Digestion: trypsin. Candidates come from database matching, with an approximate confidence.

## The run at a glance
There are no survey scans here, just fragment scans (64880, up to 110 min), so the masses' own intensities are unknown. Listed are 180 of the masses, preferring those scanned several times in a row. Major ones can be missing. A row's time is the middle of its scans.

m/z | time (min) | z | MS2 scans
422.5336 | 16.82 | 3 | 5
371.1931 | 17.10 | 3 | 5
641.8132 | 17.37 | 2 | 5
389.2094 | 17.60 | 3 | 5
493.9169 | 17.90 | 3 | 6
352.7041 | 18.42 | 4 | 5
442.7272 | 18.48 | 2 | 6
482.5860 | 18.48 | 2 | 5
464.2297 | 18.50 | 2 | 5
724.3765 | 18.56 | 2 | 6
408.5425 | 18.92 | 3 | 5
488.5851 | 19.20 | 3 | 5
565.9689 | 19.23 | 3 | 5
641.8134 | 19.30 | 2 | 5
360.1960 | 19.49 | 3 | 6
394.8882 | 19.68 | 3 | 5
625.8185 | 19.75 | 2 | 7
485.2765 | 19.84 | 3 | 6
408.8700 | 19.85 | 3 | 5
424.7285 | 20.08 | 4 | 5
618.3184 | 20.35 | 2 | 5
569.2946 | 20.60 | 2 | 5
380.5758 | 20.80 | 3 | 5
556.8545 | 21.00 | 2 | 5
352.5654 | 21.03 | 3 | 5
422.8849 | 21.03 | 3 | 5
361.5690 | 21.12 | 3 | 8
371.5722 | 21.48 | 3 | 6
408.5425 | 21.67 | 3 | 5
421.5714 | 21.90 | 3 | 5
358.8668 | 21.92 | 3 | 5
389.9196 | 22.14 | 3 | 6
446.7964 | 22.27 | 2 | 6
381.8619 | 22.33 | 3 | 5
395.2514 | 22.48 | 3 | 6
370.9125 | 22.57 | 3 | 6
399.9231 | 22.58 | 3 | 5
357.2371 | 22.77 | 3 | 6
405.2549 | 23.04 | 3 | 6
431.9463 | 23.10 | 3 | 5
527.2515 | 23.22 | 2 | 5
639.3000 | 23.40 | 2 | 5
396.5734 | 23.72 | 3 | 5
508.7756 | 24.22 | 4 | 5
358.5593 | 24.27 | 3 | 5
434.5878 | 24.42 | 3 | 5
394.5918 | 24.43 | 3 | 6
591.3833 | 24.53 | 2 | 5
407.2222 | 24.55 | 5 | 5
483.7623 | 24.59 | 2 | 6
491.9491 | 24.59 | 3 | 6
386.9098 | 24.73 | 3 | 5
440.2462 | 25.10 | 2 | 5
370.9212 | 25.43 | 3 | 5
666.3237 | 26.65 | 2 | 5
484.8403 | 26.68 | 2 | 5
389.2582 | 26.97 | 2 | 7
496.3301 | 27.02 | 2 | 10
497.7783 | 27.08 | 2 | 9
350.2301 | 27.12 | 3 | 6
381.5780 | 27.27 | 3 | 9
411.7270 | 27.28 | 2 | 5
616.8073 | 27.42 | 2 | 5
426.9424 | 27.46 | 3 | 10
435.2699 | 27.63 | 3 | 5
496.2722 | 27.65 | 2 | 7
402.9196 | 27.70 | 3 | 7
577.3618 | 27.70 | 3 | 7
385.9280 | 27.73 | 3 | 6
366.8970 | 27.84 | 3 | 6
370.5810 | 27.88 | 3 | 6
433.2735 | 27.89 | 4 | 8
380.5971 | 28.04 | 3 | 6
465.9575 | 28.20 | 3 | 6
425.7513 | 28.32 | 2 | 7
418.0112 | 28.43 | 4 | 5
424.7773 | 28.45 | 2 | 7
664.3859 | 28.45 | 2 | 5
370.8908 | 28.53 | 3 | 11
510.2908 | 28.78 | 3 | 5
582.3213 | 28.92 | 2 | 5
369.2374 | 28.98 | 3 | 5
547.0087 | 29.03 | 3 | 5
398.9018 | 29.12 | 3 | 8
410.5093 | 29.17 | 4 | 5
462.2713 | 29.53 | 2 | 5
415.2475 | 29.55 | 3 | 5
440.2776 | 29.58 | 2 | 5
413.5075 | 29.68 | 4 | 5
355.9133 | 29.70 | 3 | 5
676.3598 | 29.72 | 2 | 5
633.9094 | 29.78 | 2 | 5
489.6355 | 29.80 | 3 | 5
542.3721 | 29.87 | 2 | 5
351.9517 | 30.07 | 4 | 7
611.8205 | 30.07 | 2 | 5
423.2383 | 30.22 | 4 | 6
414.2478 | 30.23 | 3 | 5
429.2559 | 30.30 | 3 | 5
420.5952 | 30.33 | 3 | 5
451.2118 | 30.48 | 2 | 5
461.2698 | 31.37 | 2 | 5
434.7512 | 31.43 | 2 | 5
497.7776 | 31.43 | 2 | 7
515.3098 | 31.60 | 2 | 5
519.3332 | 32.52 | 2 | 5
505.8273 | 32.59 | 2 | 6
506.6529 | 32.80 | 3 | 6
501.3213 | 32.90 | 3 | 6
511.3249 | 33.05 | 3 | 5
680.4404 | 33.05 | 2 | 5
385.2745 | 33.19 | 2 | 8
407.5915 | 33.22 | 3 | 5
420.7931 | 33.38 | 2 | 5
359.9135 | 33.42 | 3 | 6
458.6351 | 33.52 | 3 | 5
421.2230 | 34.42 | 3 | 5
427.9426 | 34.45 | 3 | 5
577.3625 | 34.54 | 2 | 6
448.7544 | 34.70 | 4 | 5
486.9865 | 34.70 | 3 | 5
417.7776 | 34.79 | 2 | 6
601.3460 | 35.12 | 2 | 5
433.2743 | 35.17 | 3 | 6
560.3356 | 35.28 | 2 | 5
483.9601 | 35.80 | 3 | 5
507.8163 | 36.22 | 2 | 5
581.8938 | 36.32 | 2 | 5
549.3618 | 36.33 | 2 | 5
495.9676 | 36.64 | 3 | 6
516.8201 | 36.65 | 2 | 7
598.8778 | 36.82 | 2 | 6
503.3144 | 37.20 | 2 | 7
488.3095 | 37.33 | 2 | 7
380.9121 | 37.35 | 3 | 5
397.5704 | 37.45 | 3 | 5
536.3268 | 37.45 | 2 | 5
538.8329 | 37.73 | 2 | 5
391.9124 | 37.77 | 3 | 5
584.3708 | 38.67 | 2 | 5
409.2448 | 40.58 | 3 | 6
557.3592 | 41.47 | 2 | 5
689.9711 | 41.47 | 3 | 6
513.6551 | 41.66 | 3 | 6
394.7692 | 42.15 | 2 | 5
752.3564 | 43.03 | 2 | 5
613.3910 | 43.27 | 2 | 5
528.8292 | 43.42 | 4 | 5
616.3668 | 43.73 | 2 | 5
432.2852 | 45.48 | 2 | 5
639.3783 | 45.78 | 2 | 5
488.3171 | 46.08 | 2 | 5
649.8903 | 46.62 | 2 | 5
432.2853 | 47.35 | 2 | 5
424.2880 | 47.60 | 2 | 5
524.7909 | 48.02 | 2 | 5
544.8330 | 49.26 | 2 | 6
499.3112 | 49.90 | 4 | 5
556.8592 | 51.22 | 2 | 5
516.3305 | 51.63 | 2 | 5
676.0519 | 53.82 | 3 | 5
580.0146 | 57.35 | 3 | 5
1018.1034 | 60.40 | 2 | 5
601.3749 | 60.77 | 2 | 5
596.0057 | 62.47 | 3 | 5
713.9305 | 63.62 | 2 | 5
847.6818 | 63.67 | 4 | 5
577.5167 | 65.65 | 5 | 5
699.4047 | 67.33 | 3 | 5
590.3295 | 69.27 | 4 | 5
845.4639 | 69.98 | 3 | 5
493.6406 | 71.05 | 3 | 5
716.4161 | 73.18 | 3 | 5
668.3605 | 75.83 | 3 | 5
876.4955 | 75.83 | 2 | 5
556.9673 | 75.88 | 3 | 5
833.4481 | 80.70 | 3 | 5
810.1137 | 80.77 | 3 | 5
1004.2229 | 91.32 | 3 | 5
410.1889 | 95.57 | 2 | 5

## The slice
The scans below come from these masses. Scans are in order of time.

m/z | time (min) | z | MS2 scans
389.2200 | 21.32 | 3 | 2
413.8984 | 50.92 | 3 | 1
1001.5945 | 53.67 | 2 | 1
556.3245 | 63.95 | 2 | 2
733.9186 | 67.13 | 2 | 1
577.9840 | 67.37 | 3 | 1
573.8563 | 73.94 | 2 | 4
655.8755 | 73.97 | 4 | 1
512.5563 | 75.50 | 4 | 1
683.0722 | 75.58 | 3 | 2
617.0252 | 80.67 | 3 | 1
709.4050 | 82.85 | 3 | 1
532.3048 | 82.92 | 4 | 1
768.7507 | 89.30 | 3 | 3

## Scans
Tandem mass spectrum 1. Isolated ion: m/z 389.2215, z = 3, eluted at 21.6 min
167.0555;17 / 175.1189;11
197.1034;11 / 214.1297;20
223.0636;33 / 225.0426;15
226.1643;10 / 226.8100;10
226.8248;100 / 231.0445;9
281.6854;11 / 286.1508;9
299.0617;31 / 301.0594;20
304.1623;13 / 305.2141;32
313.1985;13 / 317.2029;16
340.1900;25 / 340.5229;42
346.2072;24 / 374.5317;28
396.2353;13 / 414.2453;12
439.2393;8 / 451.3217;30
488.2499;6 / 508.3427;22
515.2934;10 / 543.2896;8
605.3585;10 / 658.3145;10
Best match: GRVTEDGK(tmtpro) (0.99)
Marked peaks: {"b2-NH3": 197.1034, "b2": 214.1297, "y1++": 226.1643, "whole tag": 305.2141, "b3": 313.1985, "b4-H2O": 396.2353, "b4": 414.2453, "y1": 451.3217, "y2": 508.3427, "a5": 515.2934, "b5": 543.2896, "y3-H2O": 605.3585, "b6": 658.3145}

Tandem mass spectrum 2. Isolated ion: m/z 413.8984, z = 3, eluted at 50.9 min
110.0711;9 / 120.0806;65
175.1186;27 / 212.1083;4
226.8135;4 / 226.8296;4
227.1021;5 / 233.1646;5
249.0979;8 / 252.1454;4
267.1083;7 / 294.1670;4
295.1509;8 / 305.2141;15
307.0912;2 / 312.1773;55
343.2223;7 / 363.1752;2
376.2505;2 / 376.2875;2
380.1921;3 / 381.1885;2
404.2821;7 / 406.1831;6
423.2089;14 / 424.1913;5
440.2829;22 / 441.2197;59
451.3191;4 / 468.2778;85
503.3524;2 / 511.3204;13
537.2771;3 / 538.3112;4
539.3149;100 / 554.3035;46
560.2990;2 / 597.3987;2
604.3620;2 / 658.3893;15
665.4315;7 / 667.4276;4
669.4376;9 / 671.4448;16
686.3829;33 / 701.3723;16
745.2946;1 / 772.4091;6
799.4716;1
Best match: (tmtpro)-YAFIEHR (0.99)
Marked peaks: {"immonium H": 110.0711, "immonium F": 120.0806, "y1": 175.1186, "y3-H2O++": 212.1083, "internal EH-H2O": 249.0979, "internal EH": 267.1083, "y2-H2O": 294.1670, "y2-NH3": 295.1509, "whole tag": 305.2141, "y2": 312.1773, "internal IEH": 380.1921, "y3-H2O": 423.2089, "y3-NH3": 424.1913, "a1": 440.2829, "y3": 441.2197, "b1": 468.2778, "a2": 511.3204, "y4-NH3": 537.2771, "b2": 539.3149, "y4": 554.3035, "a3": 658.3893, "b3": 686.3829, "y5": 701.3723, "y6": 772.4091, "b4": 799.4716}

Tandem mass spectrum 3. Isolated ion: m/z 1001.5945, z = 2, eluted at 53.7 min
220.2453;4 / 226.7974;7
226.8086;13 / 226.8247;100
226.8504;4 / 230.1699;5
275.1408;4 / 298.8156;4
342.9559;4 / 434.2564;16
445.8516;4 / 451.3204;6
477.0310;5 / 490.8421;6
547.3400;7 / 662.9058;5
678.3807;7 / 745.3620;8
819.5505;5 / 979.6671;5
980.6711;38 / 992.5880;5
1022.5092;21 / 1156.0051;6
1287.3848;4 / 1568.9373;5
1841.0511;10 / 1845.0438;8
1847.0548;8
Best match: (tmtpro)-EIMGATDPK(tmtpro)K(tmtpro) (0.99)
Marked peaks: {"b1": 434.2564, "y1": 451.3204, "b2": 547.3400, "y7++": 662.9058, "b3": 678.3807, "y3": 980.6711, "parent-H2O++": 992.5880, "b7": 1022.5092, "y9": 1568.9373}

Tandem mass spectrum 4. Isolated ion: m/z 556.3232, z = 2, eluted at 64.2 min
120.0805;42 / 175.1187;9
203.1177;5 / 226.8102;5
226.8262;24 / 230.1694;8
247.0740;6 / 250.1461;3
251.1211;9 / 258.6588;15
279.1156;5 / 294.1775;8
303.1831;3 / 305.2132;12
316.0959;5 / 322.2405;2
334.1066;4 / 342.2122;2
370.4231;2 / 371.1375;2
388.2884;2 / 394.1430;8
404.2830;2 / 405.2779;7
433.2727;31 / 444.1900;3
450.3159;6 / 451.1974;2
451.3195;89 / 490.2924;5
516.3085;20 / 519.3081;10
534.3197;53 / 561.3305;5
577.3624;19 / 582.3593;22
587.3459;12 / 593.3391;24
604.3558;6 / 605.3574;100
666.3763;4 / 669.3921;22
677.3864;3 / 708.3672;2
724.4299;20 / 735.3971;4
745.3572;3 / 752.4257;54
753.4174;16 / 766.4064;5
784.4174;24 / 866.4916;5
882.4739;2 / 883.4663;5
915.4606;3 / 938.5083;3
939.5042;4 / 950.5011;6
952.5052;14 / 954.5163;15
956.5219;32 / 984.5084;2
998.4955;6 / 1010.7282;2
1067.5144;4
Best match: (tmtpro)-VDFSLAR (0.90)
Marked peaks: {"immonium F": 120.0805, "y1": 175.1187, "whole tag": 305.2132, "y3-NH3": 342.2122, "b1": 404.2830, "b2": 519.3081, "y5": 593.3391, "b3": 666.3763, "y6": 708.3672, "b4-H2O": 735.3971, "b5": 866.4916}
Probable second peptide in the scan: (tmtpro)-QTAFMDSMK(tmtpro) (3+, m/z 556.30): y1 451.3195, b2 534.3197, y2 582.3593, b3 605.3574, y3 669.3921, b4 752.4257, y4 784.4174, b5 883.4663, y5 915.4606, b6 998.4955

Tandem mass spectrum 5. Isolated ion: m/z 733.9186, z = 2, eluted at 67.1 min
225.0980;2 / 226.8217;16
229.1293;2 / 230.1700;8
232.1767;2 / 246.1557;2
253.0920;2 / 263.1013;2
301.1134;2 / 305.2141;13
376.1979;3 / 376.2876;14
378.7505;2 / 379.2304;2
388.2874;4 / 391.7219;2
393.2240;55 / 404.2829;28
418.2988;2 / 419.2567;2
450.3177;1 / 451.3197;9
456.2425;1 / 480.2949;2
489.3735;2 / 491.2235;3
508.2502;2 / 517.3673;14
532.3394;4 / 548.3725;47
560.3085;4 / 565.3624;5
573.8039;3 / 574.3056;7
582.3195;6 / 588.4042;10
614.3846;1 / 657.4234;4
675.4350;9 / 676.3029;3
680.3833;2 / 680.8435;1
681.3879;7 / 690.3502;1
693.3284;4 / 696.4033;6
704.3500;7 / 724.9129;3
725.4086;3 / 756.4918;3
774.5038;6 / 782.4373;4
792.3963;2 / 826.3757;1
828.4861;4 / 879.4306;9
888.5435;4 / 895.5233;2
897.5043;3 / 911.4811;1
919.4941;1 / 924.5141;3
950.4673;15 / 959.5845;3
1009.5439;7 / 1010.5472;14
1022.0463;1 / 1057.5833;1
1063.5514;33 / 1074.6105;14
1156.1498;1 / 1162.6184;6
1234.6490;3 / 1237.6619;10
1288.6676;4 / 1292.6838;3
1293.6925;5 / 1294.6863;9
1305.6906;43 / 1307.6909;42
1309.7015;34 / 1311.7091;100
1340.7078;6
Best match: (tmtpro)-VIASVNADFAR (0.99)
Marked peaks: {"y2-NH3": 229.1293, "y2": 246.1557, "internal NAD": 301.1134, "whole tag": 305.2141, "y3-NH3": 376.1979, "a1": 376.2876, "y3": 393.2240, "b1": 404.2829, "a2": 489.3735, "y4-NH3": 491.2235, "y4": 508.2502, "b2": 517.3673, "b3": 588.4042, "b4-H2O": 657.4234, "b4": 675.4350, "y6-NH3": 676.3029, "y6": 693.3284, "parent-H2O++": 724.9129, "parent-NH3++": 725.4086, "b5-H2O": 756.4918, "b5": 774.5038, "y7": 792.3963, "y8": 879.4306, "b6": 888.5435, "y9": 950.4673, "b7": 959.5845, "b8-NH3": 1057.5833, "y10": 1063.5514, "b8": 1074.6105}
Probable second peptide in the scan: (tmtpro)-NYVTLDHMEVMNK(tmtpro) (3+, m/z 734.72): y1 451.3197, y2 565.3624, b2 582.3195, b3 681.3879, y3 696.4033, b4 782.4373, b5 895.5233, y5 924.5141, b6 1010.5472

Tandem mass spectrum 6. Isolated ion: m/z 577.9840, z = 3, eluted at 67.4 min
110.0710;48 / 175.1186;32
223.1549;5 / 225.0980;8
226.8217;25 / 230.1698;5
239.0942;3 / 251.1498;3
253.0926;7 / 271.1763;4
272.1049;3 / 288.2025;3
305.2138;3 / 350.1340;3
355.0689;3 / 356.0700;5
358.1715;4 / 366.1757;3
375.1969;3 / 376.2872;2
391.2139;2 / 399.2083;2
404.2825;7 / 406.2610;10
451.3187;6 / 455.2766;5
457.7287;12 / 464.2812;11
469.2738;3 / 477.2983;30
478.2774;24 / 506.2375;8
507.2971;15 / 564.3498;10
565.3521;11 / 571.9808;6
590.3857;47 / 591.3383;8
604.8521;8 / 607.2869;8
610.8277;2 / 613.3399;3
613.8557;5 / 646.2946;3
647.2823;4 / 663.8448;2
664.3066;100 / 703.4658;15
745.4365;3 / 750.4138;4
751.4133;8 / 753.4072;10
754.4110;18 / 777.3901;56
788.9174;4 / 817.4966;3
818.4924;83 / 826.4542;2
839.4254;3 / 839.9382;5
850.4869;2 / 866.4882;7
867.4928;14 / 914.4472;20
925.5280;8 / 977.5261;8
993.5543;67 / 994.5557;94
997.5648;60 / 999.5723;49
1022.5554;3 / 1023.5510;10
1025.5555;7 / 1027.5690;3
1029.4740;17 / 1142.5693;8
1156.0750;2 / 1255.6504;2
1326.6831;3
Best match: (tmtpro)-TALIDHLGTMAER (0.75)
Marked peaks: {"immonium H": 110.0710, "y1": 175.1186, "internal HL-CO": 223.1549, "internal DH-CO": 225.0980, "internal HL": 251.1498, "internal DH": 253.0926, "whole tag": 305.2138, "y3-NH3": 358.1715, "internal IDH": 366.1757, "y3": 375.1969, "b1": 406.2610, "y8++": 457.7287, "b6-H2O++": 469.2738, "b2": 477.2983, "b6++": 478.2774, "y4": 506.2375, "parent-H2O+++": 571.9808, "b3": 590.3857, "b9-H2O++": 604.8521, "y5": 607.2869, "b9++": 613.8557, "y6-H2O": 646.2946, "y6-NH3": 647.2823, "y12++": 663.8448, "y6": 664.3066, "b4": 703.4658, "y7": 777.3901, "b5": 818.4924, "y8": 914.4472, "y9": 1029.4740, "y10": 1142.5693, "y11": 1255.6504, "y12": 1326.6831}

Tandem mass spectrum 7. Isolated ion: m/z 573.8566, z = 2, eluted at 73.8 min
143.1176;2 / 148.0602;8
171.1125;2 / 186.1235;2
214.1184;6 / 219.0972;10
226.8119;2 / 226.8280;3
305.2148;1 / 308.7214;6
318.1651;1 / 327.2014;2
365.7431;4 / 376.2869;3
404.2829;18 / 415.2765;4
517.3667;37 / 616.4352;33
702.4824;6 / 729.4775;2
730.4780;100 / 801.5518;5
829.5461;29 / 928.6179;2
Best match: (tmtpro)-VIVNVVAE (0.99)
Marked peaks: {"internal VA-CO": 143.1176, "y1": 148.0602, "internal VA": 171.1125, "internal VN-CO": 186.1235, "internal VN": 214.1184, "y2": 219.0972, "whole tag": 305.2148, "y3": 318.1651, "internal IVN": 327.2014, "a1": 376.2869, "b1": 404.2829, "b2": 517.3667, "b3": 616.4352, "a4": 702.4824, "b4": 730.4780, "a5": 801.5518, "b5": 829.5461, "b6": 928.6179}

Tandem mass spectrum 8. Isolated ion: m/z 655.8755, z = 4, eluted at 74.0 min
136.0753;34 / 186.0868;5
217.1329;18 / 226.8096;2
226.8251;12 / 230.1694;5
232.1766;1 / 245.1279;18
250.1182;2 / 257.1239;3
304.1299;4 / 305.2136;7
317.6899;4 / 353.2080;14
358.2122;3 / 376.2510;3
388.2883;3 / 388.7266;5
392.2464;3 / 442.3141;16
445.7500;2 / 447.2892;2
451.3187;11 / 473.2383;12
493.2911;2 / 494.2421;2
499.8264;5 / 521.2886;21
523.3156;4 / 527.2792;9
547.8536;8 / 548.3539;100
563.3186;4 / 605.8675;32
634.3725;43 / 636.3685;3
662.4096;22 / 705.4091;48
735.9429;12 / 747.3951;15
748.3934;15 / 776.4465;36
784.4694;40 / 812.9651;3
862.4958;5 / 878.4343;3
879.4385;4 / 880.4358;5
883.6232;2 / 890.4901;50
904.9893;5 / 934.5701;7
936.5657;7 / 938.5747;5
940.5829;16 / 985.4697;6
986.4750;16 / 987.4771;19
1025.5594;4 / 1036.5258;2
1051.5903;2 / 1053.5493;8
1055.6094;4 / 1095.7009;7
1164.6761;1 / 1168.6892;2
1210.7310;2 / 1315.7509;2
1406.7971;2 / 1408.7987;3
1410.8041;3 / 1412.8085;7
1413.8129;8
Best match: (tmtpro)-SELAANYPFIDPDK(tmtpro)K(tmtpro) (0.99)
Marked peaks: {"immonium Y": 136.0753, "internal AN": 186.0868, "internal PF-CO": 217.1329, "internal PF": 245.1279, "internal AAN": 257.1239, "whole tag": 305.2136, "internal PFI": 358.2122, "b1": 392.2464, "y2++": 442.3141, "y1": 451.3187, "internal PFID": 473.2383, "a2": 493.2911, "y3++": 499.8264, "b2": 521.2886, "y8+++": 523.3156, "y4++": 548.3539, "y5++": 605.8675, "b3": 634.3725, "y6++": 662.4096, "b4": 705.4091, "y7++": 735.9429, "b5": 776.4465, "y8++": 784.4694, "a6": 862.4958, "y2": 883.6232, "b6": 890.4901, "a7": 1025.5594, "b7-NH3": 1036.5258, "b7": 1053.5493, "y4": 1095.7009, "y5": 1210.7310}

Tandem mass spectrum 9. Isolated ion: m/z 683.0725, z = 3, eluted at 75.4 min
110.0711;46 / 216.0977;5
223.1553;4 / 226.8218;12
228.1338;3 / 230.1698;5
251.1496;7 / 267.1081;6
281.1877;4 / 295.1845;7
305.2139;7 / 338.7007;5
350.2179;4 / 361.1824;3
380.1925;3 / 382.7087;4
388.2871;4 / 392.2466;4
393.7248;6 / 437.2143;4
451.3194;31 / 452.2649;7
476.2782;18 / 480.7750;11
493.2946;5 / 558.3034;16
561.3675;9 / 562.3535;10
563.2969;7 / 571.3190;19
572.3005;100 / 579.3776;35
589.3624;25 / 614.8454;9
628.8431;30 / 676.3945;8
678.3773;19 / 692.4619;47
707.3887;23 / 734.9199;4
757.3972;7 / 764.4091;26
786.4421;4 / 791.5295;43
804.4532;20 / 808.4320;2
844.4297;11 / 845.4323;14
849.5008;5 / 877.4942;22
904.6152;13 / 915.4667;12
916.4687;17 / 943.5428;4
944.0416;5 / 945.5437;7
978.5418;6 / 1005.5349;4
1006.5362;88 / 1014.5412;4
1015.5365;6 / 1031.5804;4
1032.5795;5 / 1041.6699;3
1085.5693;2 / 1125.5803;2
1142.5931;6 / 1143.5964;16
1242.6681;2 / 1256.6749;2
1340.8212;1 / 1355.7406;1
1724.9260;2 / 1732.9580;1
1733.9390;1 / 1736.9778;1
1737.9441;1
Best match: (tmtpro)-STVDGLEHLVIQK(tmtpro) (0.99)
Marked peaks: {"immonium H": 110.0711, "internal HL-CO": 223.1553, "internal HL": 251.1496, "internal EH": 267.1081, "whole tag": 305.2139, "internal HLV": 350.2179, "internal LEH": 380.1925, "b1": 392.2466, "internal GLEH": 437.2143, "y1": 451.3194, "b2": 493.2946, "y2-H2O": 561.3675, "y2-NH3": 562.3535, "b8-H2O++": 563.2969, "b8++": 572.3005, "y2": 579.3776, "b9++": 628.8431, "b10++": 678.3773, "y3": 692.4619, "b4": 707.3887, "b11++": 734.9199, "b5": 764.4091, "y4": 791.5295, "a6": 849.5008, "b6": 877.4942, "y5": 904.6152, "a7": 978.5418, "b7": 1006.5362, "y6": 1041.6699, "b8-H2O": 1125.5803, "b8": 1143.5964, "b9": 1256.6749, "y9": 1340.8212, "b10": 1355.7406}
Probable second peptide in the scan: (tmtpro)-NGISQVGAVASWPIADR (3+, m/z 682.37): y3 361.1824, b2 476.2782, y5 571.3190, b3 589.3624, b4 676.3945, y6 757.3972, b5 804.4532, y7 844.4297, y8 915.4667, y9 1014.5412, b8 1031.5804, y10 1085.5693, y11 1142.5931

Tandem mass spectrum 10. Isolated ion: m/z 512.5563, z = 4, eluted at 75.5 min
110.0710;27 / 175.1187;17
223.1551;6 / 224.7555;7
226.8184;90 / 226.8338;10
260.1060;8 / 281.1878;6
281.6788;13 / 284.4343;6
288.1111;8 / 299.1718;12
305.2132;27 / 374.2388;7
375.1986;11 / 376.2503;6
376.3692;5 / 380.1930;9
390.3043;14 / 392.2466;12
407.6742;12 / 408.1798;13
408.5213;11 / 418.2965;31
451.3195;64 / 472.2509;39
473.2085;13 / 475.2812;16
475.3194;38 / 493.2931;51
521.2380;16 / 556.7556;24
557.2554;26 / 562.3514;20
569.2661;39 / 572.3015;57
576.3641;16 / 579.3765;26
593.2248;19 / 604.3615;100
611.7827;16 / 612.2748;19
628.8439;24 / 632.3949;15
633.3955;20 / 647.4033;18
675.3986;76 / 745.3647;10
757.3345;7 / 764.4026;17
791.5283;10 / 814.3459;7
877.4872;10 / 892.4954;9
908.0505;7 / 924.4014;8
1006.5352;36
Same neutral mass as scan 9, at another charge and at about the same time. Recurring here: scan 9's b5, b6, b7, b8++, b9++, y1, y2 and y4.
Best match: (tmtpro)-STVDGLEHLVIQK(tmtpro) (0.99)
Marked peaks: {"immonium H": 110.0710, "y2-NH3++": 281.6788, "whole tag": 305.2132, "internal LEH": 380.1930, "b1": 392.2466, "y1": 451.3195, "b2-H2O": 475.2812, "b2": 493.2931, "y2-NH3": 562.3514, "b8++": 572.3015, "y2": 579.3765, "b9++": 628.8439, "y8-H2O++": 633.3955, "b5": 764.4026, "y4": 791.5283, "b6": 877.4872, "b7": 1006.5352}

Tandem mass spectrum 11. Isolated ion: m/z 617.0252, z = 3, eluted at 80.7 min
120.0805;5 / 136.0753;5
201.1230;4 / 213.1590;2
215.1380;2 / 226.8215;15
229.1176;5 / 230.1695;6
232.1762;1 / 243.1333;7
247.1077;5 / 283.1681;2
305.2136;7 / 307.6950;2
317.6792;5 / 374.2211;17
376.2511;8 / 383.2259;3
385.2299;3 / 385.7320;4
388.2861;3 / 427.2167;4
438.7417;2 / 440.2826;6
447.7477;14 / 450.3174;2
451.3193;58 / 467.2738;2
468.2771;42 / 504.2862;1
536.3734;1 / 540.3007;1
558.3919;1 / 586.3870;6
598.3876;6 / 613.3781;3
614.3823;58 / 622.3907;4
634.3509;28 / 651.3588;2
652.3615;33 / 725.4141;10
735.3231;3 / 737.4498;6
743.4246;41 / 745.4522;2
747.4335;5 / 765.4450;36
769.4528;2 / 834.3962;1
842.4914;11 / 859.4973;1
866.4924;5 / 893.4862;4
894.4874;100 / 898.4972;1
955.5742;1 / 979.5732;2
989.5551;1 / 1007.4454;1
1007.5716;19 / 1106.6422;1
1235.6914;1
Best match: (tmtpro)-YPSLELVEYK(tmtpro) (0.99)
Marked peaks: {"immonium Y": 136.0753, "internal SL": 201.1230, "internal LV": 213.1590, "internal LE-CO": 215.1380, "internal VE": 229.1176, "internal LE": 243.1333, "whole tag": 305.2136, "y2++": 307.6950, "internal PSLE": 427.2167, "a1": 440.2826, "y1": 451.3193, "b1": 468.2771, "internal PSLEL": 540.3007, "y2": 614.3823, "b3-H2O": 634.3509, "b3": 652.3615, "y3-H2O": 725.4141, "a4": 737.4498, "y3": 743.4246, "b4-H2O": 747.4335, "b4": 765.4450, "y4": 842.4914, "a5": 866.4924, "b5": 894.4874, "y5": 955.5742, "a6": 979.5732, "b6-H2O": 989.5551, "b6": 1007.5716, "b7": 1106.6422, "b8": 1235.6914}

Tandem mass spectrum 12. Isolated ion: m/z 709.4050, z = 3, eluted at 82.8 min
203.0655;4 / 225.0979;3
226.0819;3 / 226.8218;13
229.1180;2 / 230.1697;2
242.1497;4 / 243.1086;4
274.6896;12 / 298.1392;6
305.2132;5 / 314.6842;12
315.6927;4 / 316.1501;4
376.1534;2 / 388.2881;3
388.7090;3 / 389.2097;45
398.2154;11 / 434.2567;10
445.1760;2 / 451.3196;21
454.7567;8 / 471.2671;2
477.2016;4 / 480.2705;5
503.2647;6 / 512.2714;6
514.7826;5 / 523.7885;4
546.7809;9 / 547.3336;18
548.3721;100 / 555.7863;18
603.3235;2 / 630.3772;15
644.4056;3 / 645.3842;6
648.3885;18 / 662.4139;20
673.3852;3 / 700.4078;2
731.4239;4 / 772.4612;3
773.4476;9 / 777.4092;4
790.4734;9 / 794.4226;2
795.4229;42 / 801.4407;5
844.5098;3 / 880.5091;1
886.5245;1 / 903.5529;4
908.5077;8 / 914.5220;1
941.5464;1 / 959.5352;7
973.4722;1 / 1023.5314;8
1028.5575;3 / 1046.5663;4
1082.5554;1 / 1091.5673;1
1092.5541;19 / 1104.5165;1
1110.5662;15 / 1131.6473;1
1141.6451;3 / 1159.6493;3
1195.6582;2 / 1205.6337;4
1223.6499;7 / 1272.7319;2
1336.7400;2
Best match: (tmtpro)-EITM(ox)LDSLLQNPK(tmtpro) (0.99)
Marked peaks: {"internal DS": 203.0655, "internal LD": 229.1180, "internal LQ": 242.1497, "internal QN": 243.1086, "y2++": 274.6896, "internal LDS-H2O": 298.1392, "whole tag": 305.2132, "internal LDS": 316.1501, "internal M(ox)LD": 376.1534, "b1": 434.2567, "y1": 451.3196, "internal TM(ox)LD": 477.2016, "y2": 548.3721, "b3-H2O": 630.3772, "y3-H2O": 644.4056, "y3-NH3": 645.3842, "b3": 648.3885, "y3": 662.4139, "b4-CH4SO": 731.4239, "y4-H2O": 772.4612, "y4-NH3": 773.4476, "b4-H2O": 777.4092, "y4": 790.4734, "b4": 795.4229, "b5-CH4SO": 844.5098, "a5": 880.5091, "y5-NH3": 886.5245, "y5": 903.5529, "b5": 908.5077, "b6-CH4SO": 959.5352, "b6": 1023.5314, "b7-CH4SO": 1046.5663, "b7-H2O": 1092.5541, "b7": 1110.5662, "b8-CH4SO": 1159.6493, "a8": 1195.6582, "b8-H2O": 1205.6337, "b8": 1223.6499, "b9-CH4SO": 1272.7319, "b9": 1336.7400}

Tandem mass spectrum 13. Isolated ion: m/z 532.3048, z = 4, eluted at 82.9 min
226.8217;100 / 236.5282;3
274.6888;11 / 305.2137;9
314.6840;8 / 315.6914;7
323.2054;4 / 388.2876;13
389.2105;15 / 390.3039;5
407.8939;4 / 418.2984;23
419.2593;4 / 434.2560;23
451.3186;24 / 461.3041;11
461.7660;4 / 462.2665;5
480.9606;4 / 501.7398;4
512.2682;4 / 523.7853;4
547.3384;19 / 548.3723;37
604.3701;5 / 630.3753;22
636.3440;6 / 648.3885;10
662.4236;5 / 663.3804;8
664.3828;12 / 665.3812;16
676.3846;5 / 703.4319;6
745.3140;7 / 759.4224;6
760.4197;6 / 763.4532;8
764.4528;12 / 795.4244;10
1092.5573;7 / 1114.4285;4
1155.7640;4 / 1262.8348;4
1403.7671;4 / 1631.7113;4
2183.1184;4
The same neutral mass as scan 12, at another charge and at about the same time. The peaks in common include scan 12's b1, b3, b4, y1, y2 and y2++.
Best match: (tmtpro)-EITM(ox)LDSLLQNPK(tmtpro) (0.99)
Marked peaks: {"y2++": 274.6888, "whole tag": 305.2137, "b1": 434.2560, "y1": 451.3186, "b2": 547.3384, "y2": 548.3723, "b3-H2O": 630.3753, "b3": 648.3885, "b4": 795.4244, "b7-H2O": 1092.5573}

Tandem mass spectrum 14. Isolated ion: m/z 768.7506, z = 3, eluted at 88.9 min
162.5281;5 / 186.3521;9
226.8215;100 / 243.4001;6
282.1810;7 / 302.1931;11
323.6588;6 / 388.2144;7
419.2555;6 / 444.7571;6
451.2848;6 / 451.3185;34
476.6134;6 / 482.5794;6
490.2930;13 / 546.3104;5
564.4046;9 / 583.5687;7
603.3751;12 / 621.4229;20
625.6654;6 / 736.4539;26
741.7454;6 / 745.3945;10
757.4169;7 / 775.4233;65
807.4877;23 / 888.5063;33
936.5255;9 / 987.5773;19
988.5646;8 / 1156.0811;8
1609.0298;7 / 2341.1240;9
Best match: (tmtpro)-NAIGDIVSM(ox)FEAN(deam)GLK(tmtpro) (0.99)
Marked peaks: {"b1": 419.2555, "y1": 451.3185, "b2": 490.2930, "y2": 564.4046, "b3": 603.3751, "y3": 621.4229, "y4": 736.4539, "b5-H2O": 757.4169, "b5": 775.4233, "y5": 807.4877, "b6": 888.5063, "y6": 936.5255, "b7": 987.5773}

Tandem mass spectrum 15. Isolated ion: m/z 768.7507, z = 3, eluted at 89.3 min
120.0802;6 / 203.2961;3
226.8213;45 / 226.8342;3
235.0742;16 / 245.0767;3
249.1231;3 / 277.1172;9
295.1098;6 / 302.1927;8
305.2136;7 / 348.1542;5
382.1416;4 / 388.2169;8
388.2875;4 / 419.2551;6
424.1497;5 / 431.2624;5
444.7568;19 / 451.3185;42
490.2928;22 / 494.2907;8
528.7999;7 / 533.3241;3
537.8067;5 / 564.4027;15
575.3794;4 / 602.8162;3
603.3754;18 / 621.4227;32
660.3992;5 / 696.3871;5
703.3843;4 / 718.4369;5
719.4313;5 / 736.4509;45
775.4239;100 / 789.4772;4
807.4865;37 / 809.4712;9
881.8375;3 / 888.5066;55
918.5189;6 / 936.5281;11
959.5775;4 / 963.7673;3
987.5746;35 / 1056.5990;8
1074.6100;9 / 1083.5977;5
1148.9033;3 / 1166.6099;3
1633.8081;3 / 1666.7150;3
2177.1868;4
Same precursor as scan 14 and at about the same time. The peaks in common include that scan's b6, b7, y1, y2, y3, y4, y5 and y6.
Best match: (tmtpro)-NAIGDIVSM(ox)FEAN(deam)GLK(tmtpro) (0.99)
Marked peaks: {"immonium F": 120.0802, "internal SM(ox)": 235.0742, "internal FE-CO": 249.1231, "internal FE": 277.1172, "internal M(ox)F": 295.1098, "whole tag": 305.2136, "internal FEA": 348.1542, "internal SM(ox)F": 382.1416, "b1": 419.2551, "internal M(ox)FE": 424.1497, "y1": 451.3185, "b2": 490.2928, "y2": 564.4027, "a3": 575.3794, "b3": 603.3754, "y3": 621.4227, "b4": 660.3992, "y4-H2O": 718.4369, "y4": 736.4509, "b5": 775.4239, "y5": 807.4865, "b6": 888.5066, "y6-H2O": 918.5189, "y6": 936.5281, "a7": 959.5775, "b7": 987.5746, "b8-H2O": 1056.5990, "b8": 1074.6100, "y7": 1083.5977}

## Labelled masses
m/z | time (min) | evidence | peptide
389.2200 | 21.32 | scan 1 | GRVTEDGK(tmtpro)
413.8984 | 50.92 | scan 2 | (tmtpro)-YAFIEHR
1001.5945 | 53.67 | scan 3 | (tmtpro)-EIMGATDPK(tmtpro)K(tmtpro)
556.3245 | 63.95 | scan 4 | (tmtpro)-VDFSLAR
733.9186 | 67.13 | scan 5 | (tmtpro)-VIASVNADFAR
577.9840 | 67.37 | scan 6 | (tmtpro)-TALIDHLGTMAER (uncertain)
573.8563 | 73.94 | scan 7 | (tmtpro)-VIVNVVAE
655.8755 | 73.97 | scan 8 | (tmtpro)-SELAANYPFIDPDK(tmtpro)K(tmtpro)
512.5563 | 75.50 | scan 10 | (tmtpro)-STVDGLEHLVIQK(tmtpro)
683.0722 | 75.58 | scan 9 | (tmtpro)-STVDGLEHLVIQK(tmtpro)
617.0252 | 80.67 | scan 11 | (tmtpro)-YPSLELVEYK(tmtpro)
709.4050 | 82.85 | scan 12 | (tmtpro)-EITM(ox)LDSLLQNPK(tmtpro)
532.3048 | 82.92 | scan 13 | (tmtpro)-EITM(ox)LDSLLQNPK(tmtpro)
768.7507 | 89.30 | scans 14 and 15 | (tmtpro)-NAIGDIVSM(ox)FEAN(deam)GLK(tmtpro)